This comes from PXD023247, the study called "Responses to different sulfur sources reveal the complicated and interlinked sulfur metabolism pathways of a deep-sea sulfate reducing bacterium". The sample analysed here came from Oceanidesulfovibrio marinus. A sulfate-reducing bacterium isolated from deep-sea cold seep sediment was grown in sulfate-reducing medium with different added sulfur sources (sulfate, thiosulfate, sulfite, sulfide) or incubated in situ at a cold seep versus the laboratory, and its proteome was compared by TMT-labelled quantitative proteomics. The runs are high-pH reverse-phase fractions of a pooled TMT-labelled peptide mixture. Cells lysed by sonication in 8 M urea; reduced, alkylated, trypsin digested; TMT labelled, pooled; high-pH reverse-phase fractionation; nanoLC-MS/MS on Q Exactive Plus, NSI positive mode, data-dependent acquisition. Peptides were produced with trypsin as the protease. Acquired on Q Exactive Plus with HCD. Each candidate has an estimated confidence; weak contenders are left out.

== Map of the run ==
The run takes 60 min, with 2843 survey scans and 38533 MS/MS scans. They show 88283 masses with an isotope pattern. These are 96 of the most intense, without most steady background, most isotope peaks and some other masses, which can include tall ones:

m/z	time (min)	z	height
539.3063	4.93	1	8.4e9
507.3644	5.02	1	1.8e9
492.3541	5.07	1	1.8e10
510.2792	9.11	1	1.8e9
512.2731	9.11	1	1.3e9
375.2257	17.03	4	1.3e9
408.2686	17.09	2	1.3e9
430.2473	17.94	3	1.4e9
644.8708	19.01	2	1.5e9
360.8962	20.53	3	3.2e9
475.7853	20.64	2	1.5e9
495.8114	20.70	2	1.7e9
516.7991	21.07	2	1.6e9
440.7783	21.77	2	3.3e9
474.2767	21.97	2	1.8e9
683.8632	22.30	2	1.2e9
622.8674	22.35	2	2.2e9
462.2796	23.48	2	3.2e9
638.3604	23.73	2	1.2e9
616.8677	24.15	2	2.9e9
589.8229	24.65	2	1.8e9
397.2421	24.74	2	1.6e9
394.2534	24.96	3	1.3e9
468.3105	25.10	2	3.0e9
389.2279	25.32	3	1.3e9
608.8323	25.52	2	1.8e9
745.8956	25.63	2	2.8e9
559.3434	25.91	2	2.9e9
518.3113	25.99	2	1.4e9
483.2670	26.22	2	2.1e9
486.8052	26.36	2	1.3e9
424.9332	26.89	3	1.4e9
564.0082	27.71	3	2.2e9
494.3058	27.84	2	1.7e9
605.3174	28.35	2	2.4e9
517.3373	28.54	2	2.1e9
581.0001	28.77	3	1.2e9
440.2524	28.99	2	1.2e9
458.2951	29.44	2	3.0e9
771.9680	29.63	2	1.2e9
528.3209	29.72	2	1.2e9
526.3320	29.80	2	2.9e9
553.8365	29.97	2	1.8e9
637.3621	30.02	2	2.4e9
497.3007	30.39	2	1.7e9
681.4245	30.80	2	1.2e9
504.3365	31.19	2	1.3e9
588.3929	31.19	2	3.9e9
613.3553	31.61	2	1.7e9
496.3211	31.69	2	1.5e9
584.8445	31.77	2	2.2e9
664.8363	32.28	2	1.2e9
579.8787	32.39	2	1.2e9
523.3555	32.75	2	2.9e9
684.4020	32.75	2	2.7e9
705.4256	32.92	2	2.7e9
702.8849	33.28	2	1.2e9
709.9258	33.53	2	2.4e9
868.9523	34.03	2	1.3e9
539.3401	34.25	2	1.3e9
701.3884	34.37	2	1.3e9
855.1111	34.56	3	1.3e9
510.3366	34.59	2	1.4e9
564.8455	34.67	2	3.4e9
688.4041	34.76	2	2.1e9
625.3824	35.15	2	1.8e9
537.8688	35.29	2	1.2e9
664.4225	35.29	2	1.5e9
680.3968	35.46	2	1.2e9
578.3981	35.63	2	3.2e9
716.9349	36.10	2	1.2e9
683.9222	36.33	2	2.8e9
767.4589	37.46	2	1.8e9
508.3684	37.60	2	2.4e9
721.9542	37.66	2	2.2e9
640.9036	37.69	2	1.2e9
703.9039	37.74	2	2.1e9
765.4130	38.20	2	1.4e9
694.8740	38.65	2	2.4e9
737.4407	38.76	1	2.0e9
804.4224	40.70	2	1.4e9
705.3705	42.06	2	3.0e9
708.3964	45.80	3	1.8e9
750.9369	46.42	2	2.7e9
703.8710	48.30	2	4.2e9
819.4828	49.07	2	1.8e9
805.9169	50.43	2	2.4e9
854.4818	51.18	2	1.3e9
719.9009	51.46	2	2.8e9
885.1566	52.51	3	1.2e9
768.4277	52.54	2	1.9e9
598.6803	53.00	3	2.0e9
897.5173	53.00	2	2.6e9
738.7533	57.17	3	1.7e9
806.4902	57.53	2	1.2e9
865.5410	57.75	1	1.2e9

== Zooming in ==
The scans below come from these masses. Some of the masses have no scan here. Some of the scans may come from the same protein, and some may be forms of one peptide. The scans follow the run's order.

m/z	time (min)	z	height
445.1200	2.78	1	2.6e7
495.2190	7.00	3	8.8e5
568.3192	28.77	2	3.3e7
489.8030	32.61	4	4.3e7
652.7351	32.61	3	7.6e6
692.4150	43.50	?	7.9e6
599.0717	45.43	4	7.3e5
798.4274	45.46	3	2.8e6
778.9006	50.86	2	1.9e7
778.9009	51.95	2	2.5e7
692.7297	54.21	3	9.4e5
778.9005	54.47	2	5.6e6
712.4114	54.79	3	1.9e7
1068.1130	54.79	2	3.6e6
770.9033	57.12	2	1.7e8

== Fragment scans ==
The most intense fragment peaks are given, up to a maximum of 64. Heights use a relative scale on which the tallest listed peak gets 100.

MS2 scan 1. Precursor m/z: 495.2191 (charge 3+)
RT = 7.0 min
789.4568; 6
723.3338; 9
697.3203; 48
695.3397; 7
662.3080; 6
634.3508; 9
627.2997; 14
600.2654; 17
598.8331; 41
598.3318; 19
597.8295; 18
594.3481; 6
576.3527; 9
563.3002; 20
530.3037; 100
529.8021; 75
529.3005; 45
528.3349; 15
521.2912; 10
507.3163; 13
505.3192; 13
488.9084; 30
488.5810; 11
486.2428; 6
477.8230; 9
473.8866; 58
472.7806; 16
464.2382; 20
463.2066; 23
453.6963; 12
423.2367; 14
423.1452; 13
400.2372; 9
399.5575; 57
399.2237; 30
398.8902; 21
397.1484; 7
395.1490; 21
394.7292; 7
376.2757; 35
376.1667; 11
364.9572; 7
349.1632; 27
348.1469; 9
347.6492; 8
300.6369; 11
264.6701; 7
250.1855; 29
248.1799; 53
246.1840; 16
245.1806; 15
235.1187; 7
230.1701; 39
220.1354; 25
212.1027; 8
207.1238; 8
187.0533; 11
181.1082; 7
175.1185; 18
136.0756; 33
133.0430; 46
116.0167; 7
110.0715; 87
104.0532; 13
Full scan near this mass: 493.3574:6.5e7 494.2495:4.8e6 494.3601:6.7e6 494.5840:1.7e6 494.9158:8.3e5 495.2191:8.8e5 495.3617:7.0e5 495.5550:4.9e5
First choice: [TMT6plex]-SM[Oxidation]YC[Carbamidomethyl]PHC[Carbamidomethyl]QR, 0.99
Labelled peaks:
104.0532,immonium M
110.0715,immonium H
133.0430,immonium C(cam)
136.0756,immonium Y
175.1185,y1
230.1701,cleaved tag
300.6369,y4++
349.1632,y5++
395.1490,int. C[Carbamidomethyl]PH
400.2372,b2-CH4SO
463.2066,y3
464.2382,b2
473.8866,precursor-CH4SO+++
563.3002,b3-CH4SO
600.2654,y4
627.2997,b3
697.3203,y5
723.3338,b4-CH4SO

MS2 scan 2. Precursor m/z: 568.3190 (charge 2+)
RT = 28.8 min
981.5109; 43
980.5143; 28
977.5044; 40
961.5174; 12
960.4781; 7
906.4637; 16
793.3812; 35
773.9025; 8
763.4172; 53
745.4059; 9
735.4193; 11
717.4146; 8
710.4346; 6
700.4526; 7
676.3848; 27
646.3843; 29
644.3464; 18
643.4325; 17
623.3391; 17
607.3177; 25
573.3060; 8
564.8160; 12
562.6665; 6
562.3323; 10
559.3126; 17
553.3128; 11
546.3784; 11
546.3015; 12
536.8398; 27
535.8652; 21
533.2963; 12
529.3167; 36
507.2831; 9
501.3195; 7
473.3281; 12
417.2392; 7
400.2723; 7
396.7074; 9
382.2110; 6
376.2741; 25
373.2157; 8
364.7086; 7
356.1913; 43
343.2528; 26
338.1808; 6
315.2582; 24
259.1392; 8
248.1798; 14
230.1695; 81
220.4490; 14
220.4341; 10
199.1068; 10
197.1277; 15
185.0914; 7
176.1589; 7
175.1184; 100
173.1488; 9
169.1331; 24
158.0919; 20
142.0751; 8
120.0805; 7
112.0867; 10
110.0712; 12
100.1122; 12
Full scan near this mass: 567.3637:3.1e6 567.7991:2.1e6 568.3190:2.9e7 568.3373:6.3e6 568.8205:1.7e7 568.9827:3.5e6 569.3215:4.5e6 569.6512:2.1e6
First choice: [TMT6plex]-LGEFSPTR, 0.99
Labelled peaks:
112.0867,immonium R-NH3
120.0805,immonium F
158.0919,y1-NH3
175.1184,y1
230.1695,cleaved tag
259.1392,y2-NH3
315.2582,a1
343.2528,b1
356.1913,y3-NH3
373.2157,y3
400.2723,b2
501.3195,a3
529.3167,b3
559.3126,precursor-H2O++
607.3177,y5
676.3848,b4
735.4193,a5
745.4059,b5-H2O
763.4172,b5
793.3812,y7
961.5174,b7

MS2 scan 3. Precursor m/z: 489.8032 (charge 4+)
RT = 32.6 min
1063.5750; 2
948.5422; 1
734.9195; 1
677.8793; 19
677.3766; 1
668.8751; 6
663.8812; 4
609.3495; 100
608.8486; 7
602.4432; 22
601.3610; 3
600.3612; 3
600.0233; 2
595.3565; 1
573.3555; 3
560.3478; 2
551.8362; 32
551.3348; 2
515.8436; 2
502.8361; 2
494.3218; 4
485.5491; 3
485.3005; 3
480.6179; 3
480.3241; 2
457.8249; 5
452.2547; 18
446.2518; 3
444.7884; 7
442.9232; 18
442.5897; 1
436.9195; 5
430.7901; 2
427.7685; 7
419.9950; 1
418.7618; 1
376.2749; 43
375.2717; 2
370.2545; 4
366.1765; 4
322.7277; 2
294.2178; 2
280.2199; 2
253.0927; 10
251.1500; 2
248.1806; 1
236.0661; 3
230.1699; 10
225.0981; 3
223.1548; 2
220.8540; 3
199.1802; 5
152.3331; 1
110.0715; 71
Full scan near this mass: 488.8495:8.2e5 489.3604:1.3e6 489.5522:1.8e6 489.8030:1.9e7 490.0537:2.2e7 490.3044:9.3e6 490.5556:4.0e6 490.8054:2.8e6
First choice: [TMT6plex]-K[TMT6plex]GPFVDDHLIK[TMT6plex], 0.99
Labelled peaks:
110.0715,immonium H
223.1548,int. HL-CO
225.0981,int. DH-CO
230.1699,cleaved tag
251.1500,int. HL
253.0927,int. DH
294.2178,b1++
322.7277,b2++
366.1765,int. DHL
370.2545,y4++
376.2749,y1
418.7618,y5-H2O++
427.7685,y5++
444.7884,b4++
452.2547,b8+++
485.3005,precursor-H2O++++
485.5491,precursor-NH3++++
494.3218,b5++
551.8362,b6++
602.4432,y3
609.3495,b7++
668.8751,b8-H2O++
677.8793,b8++

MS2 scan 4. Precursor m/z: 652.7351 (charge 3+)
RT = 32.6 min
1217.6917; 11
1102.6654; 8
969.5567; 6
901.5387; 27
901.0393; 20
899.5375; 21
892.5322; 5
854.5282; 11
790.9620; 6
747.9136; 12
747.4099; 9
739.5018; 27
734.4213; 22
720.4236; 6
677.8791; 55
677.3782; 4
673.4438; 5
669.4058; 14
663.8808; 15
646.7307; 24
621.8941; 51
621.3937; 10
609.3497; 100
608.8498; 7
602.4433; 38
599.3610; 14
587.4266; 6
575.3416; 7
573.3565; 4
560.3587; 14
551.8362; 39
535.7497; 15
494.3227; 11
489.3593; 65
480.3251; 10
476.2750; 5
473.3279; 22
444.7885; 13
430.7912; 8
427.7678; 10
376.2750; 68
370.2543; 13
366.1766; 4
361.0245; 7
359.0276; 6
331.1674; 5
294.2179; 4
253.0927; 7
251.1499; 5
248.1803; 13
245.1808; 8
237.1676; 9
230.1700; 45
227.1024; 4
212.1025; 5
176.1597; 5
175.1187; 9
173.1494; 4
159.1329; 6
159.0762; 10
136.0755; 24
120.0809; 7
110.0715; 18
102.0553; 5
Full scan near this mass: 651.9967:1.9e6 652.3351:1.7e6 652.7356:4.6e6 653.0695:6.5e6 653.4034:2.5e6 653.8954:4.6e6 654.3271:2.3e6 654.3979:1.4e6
The same neutral mass as scan 3, in a different charge state and at about the same time. The peaks in common include scan 3's b5++, b6++, b7++, b8++, y1, y3, y4++ and y5++.
First choice: [TMT6plex]-K[TMT6plex]GPFVDDHLIK[TMT6plex], 0.99
Labelled peaks:
110.0715,immonium H
120.0809,immonium F
230.1700,cleaved tag
245.1808,y2++
251.1499,int. HL
253.0927,int. DH
294.2179,b1++
366.1766,int. DHL
370.2543,y4++
376.2750,y1
427.7678,y5++
444.7885,b4++
476.2750,y6-H2O++
489.3593,y2
494.3227,b5++
551.8362,b6++
587.4266,b1
602.4433,y3
609.3497,b7++
646.7307,precursor-H2O+++
677.8791,b8++
734.4213,b9++
739.5018,y4
790.9620,b10++
854.5282,y5
969.5567,y6
1102.6654,b6
1217.6917,b7

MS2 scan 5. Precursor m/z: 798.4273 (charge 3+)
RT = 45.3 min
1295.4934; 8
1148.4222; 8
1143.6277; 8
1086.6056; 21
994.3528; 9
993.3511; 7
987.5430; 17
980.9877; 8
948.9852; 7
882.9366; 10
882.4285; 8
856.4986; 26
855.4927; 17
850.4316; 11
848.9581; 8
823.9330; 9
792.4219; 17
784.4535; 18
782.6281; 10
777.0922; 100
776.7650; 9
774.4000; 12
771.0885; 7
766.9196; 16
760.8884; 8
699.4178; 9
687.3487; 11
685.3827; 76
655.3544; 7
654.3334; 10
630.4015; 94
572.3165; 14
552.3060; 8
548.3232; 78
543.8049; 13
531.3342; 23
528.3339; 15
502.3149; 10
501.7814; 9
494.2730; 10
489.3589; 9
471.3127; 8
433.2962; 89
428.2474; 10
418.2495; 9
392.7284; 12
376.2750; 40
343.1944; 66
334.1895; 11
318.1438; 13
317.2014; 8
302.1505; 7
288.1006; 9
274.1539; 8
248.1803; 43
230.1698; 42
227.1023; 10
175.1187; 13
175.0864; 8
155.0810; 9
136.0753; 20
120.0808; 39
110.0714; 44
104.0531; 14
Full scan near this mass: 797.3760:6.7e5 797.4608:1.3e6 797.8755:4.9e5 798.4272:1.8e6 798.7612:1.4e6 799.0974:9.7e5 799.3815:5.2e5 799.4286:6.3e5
First choice: [TMT6plex]-STIVPEMVGM[Oxidation]TFAVHN[Deamidated]GK[TMT6plex], 0.99
Labelled peaks:
104.0531,immonium M
110.0714,immonium H
120.0808,immonium F
227.1023,int. PE
230.1698,cleaved tag
317.2014,b1
343.1944,y4++
376.2750,y1
392.7284,y5++
418.2495,b2
428.2474,y6++
433.2962,y2
501.7814,y7++
531.3342,b3
548.3232,y3
552.3060,y8++
630.4015,b4
654.3334,y10++
685.3827,y4
777.0922,precursor-CH4SO+++
784.4535,y5
792.4219,precursor-H2O+++
850.4316,y14-CH4SO++
855.4927,y6
856.4986,b6
882.4285,y14++
882.9366,y14++ iso1
980.9877,b16++
987.5430,b7
1086.6056,b8
1143.6277,b9

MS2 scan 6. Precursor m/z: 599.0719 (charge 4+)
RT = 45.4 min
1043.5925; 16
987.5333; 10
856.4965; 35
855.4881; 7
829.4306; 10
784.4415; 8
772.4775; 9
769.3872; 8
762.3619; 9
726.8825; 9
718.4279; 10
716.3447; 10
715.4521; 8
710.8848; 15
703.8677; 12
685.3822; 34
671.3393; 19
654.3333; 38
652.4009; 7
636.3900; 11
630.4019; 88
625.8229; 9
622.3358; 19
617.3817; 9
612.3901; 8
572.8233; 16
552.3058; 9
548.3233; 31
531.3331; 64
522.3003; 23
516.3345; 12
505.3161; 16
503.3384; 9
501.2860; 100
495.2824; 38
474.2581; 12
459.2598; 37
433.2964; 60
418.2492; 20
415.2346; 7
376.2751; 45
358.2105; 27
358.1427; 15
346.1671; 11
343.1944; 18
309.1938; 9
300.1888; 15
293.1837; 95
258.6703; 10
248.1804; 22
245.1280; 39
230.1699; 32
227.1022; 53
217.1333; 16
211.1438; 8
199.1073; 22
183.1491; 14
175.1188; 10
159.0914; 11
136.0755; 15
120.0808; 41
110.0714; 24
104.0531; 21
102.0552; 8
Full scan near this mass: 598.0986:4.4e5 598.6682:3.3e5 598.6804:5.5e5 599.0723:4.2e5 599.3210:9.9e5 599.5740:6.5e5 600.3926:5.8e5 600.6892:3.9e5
The same neutral mass as scan 5, at another charge and at about the same time. Shared peaks include scan 5's y1, y2, y3, y4, y4++, y6, y8++ and y10++.
First choice: [TMT6plex]-STIVPEMVGM[Oxidation]TFAVHN[Deamidated]GK[TMT6plex], 0.99
Labelled peaks:
102.0552,immonium E
104.0531,immonium M
110.0714,immonium H
120.0808,immonium F
199.1073,int. PE-CO
227.1022,int. PE
230.1699,cleaved tag
343.1944,y4++
358.1427,int. PEM
376.2751,y1
418.2492,b2
433.2964,y2
503.3384,a3
531.3331,b3
548.3233,y3
552.3058,y8++
612.3901,b4-H2O
622.3358,y10-CH4SO++
625.8229,y9++
630.4019,b4
654.3333,y10++
685.3822,y4
703.8677,y11++
769.3872,y12++
855.4881,y6
856.4965,b6
987.5333,b7

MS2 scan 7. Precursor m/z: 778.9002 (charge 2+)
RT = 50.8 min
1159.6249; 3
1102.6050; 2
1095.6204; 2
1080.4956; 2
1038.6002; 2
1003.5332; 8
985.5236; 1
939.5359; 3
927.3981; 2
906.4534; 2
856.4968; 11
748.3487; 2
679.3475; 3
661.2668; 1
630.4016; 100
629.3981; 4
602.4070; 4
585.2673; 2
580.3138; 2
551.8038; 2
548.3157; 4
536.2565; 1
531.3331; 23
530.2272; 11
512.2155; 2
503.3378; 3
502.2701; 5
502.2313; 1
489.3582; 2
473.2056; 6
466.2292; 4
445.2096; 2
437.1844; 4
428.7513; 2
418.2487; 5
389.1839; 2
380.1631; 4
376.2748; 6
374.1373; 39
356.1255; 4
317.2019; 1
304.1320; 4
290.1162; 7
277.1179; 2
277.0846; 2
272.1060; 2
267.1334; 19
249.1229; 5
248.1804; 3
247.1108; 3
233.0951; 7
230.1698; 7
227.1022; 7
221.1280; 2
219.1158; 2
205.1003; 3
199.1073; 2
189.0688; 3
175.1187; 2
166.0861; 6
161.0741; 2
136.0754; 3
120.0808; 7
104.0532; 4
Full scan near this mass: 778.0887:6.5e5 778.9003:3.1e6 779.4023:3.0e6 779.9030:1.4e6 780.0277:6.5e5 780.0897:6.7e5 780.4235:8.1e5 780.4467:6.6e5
Relative to scan 6, this peptide measures about 836.47 Da lighter. Shared peaks include that scan's b2, b3, b4 and b6.
First choice: [TMT6plex]-STIVPEM[Oxidation]VGMTF, 0.99
Labelled peaks:
104.0532,immonium M
120.0808,immonium F
161.0741,int. GM-CO
166.0861,y1
189.0688,int. GM
199.1073,int. PE-CO
205.1003,int. MT-CO
219.1158,int. M[Oxidation]V-CO
227.1022,int. PE
230.1698,cleaved tag
233.0951,int. MT
247.1108,int. M[Oxidation]V
249.1229,y2-H2O
267.1334,y2
272.1060,int. GMT-H2O
277.0846,int. EM[Oxidation]
290.1162,int. GMT
304.1320,int. M[Oxidation]VG
317.2019,b1
356.1255,int. PEM[Oxidation]-H2O
374.1373,int. PEM[Oxidation]
380.1631,y3-H2O
389.1839,int. VGMT
418.2487,b2
437.1844,y4-H2O
473.2056,int. VPEM[Oxidation]
503.3378,a3
530.2272,int. PEM[Oxidation]VG
531.3331,b3
536.2565,y5-H2O
602.4070,a4
630.4016,b4
661.2668,int. PEM[Oxidation]VGM
856.4968,b6
927.3981,y8
939.5359,b7-CH4SO
985.5236,b7-H2O
1003.5332,b7
1038.6002,b8-CH4SO
1095.6204,b9-CH4SO
1102.6050,b8
1159.6249,b9

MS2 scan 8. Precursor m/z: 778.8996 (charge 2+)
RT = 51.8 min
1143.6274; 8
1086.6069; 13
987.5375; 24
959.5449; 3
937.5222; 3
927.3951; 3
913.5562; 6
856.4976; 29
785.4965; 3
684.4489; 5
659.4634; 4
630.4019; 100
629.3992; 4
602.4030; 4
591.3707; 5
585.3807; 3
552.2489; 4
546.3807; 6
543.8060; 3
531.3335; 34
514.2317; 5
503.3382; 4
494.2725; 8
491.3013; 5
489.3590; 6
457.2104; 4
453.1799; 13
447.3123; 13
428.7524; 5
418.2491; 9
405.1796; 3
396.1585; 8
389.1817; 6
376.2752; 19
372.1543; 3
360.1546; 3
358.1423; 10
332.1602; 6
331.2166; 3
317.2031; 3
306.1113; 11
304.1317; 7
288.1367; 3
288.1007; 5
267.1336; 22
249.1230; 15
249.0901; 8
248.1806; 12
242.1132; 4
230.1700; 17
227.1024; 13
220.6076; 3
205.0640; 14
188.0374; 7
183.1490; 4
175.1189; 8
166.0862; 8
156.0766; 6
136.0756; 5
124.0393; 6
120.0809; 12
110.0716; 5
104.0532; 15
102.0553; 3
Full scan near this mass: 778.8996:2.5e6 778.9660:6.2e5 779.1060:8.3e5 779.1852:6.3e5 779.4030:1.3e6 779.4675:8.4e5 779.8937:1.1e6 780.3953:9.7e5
Same precursor as scan 7. A modification may sit on another residue here, which would move the fragments between the two sites. The peaks in common include that scan's b1, b2, b3, b4, b6, y1, y2 and y8.
First choice: [TMT6plex]-STIVPEMVGM[Oxidation]TF, 0.99
Labelled peaks:
102.0553,immonium E
104.0532,immonium M
120.0809,immonium F
166.0862,y1
205.0640,int. GM[Oxidation]
227.1024,int. PE
230.1700,cleaved tag
249.0901,int. M[Oxidation]T
249.1230,y2-H2O
267.1336,y2
288.1007,int. GM[Oxidation]T-H2O
288.1367,int. MVG
304.1317,int. VGM[Oxidation]
306.1113,int. GM[Oxidation]T
317.2031,b1
358.1423,int. PEM
396.1585,y3-H2O
405.1796,int. VGM[Oxidation]T
418.2491,b2
453.1799,y4-H2O
457.2104,int. VPEM
503.3382,a3
514.2317,int. PEMVG
531.3335,b3
552.2489,y5-H2O
602.4030,a4
630.4019,b4
856.4976,b6
927.3951,y8
959.5449,a7
987.5375,b7
1086.6069,b8
1143.6274,b9

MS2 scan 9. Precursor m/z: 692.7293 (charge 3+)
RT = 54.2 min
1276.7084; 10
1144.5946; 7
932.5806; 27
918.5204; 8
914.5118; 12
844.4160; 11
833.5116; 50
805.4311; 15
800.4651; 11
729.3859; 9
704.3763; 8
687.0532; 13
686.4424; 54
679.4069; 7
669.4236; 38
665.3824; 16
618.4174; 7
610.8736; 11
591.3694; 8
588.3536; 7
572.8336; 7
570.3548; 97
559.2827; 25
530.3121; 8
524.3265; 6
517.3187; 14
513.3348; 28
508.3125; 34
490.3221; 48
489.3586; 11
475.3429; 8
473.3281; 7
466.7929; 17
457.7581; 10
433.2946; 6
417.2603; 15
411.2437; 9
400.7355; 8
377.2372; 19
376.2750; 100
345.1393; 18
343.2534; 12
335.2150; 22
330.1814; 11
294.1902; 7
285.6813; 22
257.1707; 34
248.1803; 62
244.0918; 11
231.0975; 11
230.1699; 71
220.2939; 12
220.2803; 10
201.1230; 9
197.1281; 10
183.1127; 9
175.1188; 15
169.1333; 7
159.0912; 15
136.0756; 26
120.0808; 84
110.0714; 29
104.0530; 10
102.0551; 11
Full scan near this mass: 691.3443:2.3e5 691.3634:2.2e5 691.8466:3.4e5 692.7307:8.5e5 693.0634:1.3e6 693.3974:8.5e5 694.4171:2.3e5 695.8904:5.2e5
First choice: [TMT6plex]-FIPVFVTENMVGHK[TMT6plex], 0.99
Labelled peaks:
102.0551,immonium E
104.0530,immonium M
110.0714,immonium H
120.0808,immonium F
169.1333,int. PV-CO
183.1127,int. VT-H2O
197.1281,int. PV
201.1230,int. VT
230.1699,cleaved tag
231.0975,int. TE
244.0918,int. EN
257.1707,y2++
285.6813,y3++
335.2150,y4++
345.1393,int. TEN
376.2750,y1
377.2372,b1
400.7355,y5++
457.7581,y6++
490.3221,b2
513.3348,y2
570.3548,y3
669.4236,y4
686.4424,b4
687.0532,precursor-NH3+++
800.4651,y5
833.5116,b5
914.5118,y6
932.5806,b6
1144.5946,y8
1276.7084,b9

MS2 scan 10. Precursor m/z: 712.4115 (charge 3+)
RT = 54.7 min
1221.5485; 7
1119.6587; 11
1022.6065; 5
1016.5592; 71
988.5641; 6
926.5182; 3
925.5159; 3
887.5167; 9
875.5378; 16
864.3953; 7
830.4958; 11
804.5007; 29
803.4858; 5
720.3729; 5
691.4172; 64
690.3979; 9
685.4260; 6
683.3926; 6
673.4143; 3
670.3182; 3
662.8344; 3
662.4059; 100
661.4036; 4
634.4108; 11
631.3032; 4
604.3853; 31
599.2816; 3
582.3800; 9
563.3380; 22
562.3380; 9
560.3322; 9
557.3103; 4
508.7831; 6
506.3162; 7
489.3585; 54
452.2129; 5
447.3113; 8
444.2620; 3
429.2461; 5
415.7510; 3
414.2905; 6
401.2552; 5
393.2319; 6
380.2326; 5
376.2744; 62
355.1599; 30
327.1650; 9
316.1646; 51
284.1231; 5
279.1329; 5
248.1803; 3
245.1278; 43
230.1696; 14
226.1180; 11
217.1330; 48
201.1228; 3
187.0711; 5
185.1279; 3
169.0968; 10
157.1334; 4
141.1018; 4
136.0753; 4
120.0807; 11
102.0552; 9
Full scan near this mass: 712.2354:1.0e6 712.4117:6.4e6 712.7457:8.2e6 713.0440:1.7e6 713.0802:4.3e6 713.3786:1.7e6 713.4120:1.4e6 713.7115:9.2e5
First choice: [TMT6plex]-YLGVPAGEPFALSDIK[TMT6plex], 0.99
Labelled peaks:
102.0552,immonium E
120.0807,immonium F
136.0753,immonium Y
141.1018,int. PA-CO
157.1334,int. AL-CO
169.0968,int. PA
185.1279,int. AL
187.0711,int. GE
201.1228,int. LS
217.1330,int. PF-CO
226.1180,int. PAG
230.1696,cleaved tag
245.1278,int. PF
284.1231,int. GEP
316.1646,int. PFA
355.1599,int. PAGE
376.2744,y1
393.2319,b1
429.2461,int. PFAL
452.2129,int. PAGEP
489.3585,y2
506.3162,b2
560.3322,y8++
563.3380,b3
599.2816,int. PAGEPF
604.3853,y3
631.3032,int. PFALSD
634.4108,a4
662.4059,b4
691.4172,y4
804.5007,y5
830.4958,b6
875.5378,y6
887.5167,b7
988.5641,a8
1016.5592,b8
1022.6065,y7
1119.6587,y8

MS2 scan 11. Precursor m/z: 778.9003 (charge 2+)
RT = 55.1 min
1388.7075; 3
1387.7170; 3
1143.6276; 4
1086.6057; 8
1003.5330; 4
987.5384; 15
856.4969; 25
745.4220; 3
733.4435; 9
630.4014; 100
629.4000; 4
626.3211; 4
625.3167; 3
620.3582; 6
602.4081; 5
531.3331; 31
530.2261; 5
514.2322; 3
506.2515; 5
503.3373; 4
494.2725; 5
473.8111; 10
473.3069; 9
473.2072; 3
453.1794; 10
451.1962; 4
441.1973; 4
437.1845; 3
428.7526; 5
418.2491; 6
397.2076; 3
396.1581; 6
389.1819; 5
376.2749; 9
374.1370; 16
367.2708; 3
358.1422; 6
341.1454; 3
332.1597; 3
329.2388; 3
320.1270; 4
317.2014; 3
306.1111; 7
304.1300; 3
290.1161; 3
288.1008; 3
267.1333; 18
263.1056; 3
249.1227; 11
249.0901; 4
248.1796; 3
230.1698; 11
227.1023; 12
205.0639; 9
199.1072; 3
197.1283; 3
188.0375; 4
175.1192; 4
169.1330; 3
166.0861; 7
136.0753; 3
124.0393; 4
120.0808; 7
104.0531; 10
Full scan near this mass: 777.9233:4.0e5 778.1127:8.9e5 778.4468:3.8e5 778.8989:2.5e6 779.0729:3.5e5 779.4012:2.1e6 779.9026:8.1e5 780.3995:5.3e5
Same precursor as scan 7, but 4 min later. A modification may sit on another residue here, which would move the fragments between the two sites. The peaks in common include scan 7's b1, b2, b3, b4, b6, y1 and y2.
First choice: [TMT6plex]-STIVPEMVGM[Oxidation]TF, 0.99
Labelled peaks:
104.0531,immonium M
120.0808,immonium F
166.0861,y1
169.1330,int. VP-CO
197.1283,int. VP
199.1072,int. PE-CO
205.0639,int. GM[Oxidation]
227.1023,int. PE
230.1698,cleaved tag
249.0901,int. M[Oxidation]T
249.1227,y2-H2O
267.1333,y2
288.1008,int. GM[Oxidation]T-H2O
304.1300,int. VGM[Oxidation]
306.1111,int. GM[Oxidation]T
317.2014,b1
358.1422,int. PEM
396.1581,y3-H2O
418.2491,b2
453.1794,y4-H2O
503.3373,a3
514.2322,int. PEMVG
531.3331,b3
602.4081,a4
630.4014,b4
856.4969,b6
987.5384,b7
1086.6057,b8
1143.6276,b9

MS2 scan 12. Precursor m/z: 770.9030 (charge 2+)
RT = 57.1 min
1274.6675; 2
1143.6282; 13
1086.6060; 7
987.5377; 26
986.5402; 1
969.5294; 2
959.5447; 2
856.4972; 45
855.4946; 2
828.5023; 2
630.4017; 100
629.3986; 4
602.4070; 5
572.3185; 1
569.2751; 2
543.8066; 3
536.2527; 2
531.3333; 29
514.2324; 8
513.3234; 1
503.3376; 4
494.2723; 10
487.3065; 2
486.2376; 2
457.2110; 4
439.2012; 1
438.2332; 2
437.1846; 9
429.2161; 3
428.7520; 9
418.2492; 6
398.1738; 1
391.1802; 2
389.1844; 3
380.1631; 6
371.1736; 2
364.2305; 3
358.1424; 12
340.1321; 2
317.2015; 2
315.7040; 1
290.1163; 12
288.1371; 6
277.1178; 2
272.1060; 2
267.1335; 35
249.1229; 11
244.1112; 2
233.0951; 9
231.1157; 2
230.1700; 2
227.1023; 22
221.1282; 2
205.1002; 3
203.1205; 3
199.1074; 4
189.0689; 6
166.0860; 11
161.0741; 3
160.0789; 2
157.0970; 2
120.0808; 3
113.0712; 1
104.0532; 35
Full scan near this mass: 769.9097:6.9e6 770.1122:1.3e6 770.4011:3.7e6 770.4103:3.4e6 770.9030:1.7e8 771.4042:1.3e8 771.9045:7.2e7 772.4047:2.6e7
Against scan 8, this peptide measures about 15.99 Da lighter. Shared peaks include scan 8's b3, b4, b6, b7, b8, b9, y1 and y2.
First choice: [TMT6plex]-STIVPEMVGMTF, 0.99
Labelled peaks:
104.0532,immonium M
120.0808,immonium F
157.0970,int. VG
161.0741,int. GM-CO
166.0860,y1
189.0689,int. GM
199.1074,int. PE-CO
203.1205,int. MV-CO
205.1002,int. MT-CO
227.1023,int. PE
230.1700,cleaved tag
231.1157,int. MV
233.0951,int. MT
249.1229,y2-H2O
267.1335,y2
272.1060,int. GMT-H2O
288.1371,int. MVG
290.1163,int. GMT
317.2015,b1
340.1321,int. PEM-H2O
358.1424,int. PEM
380.1631,y3-H2O
389.1844,int. VGMT
398.1738,y3
418.2492,b2
437.1846,y4-H2O
457.2110,int. VPEM
503.3376,a3
513.3234,b3-H2O
514.2324,int. PEMVG
531.3333,b3
536.2527,y5-H2O
602.4070,a4
630.4017,b4
828.5023,a6
856.4972,b6
959.5447,a7
969.5294,b7-H2O
987.5377,b7
1086.6060,b8
1143.6282,b9
1274.6675,b10

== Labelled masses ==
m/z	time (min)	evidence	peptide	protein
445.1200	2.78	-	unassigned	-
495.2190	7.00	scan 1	[TMT6plex]-SM[Oxidation]YC[Carbamidomethyl]PHC[Carbamidomethyl]QR	TlpA family protein disulfide reductase (A0A6P1ZEX2)
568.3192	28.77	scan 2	[TMT6plex]-LGEFSPTR	rpsS
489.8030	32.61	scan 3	[TMT6plex]-K[TMT6plex]GPFVDDHLIK[TMT6plex]	rpsS
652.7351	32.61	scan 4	[TMT6plex]-K[TMT6plex]GPFVDDHLIK[TMT6plex]	rpsS
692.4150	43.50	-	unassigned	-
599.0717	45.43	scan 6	[TMT6plex]-STIVPEMVGM[Oxidation]TFAVHN[Deamidated]GK[TMT6plex]	rpsS
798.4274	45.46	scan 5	[TMT6plex]-STIVPEMVGM[Oxidation]TFAVHN[Deamidated]GK[TMT6plex]	rpsS
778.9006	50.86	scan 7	[TMT6plex]-STIVPEM[Oxidation]VGMTF	rpsS
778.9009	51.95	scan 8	[TMT6plex]-STIVPEMVGM[Oxidation]TF	rpsS
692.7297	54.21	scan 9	[TMT6plex]-FIPVFVTENMVGHK[TMT6plex]	rpsS
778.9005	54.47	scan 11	[TMT6plex]-STIVPEMVGM[Oxidation]TF	rpsS
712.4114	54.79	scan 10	[TMT6plex]-YLGVPAGEPFALSDIK[TMT6plex]	TlpA family protein disulfide reductase (A0A6P1ZEX2)
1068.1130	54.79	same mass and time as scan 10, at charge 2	[TMT6plex]-YLGVPAGEPFALSDIK[TMT6plex]	TlpA family protein disulfide reductase (A0A6P1ZEX2)
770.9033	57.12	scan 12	[TMT6plex]-STIVPEMVGMTF	rpsS

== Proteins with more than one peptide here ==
- Scans 1 and 10: 2 peptides of TlpA family protein disulfide reductase (DQK91_14320, A0A6P1ZEX2). These scans cover residues 61-76 and 86-94 of its 200 residues.
- Scans 2, 3, 4, 5, 6, 7, 8, 9, 11 and 12: 5 peptides of Small ribosomal subunit protein uS19 (rpsS, A0A6P1ZCM3). These scans cover residues 7-17, 38-55 and 57-78 of its 93 residues.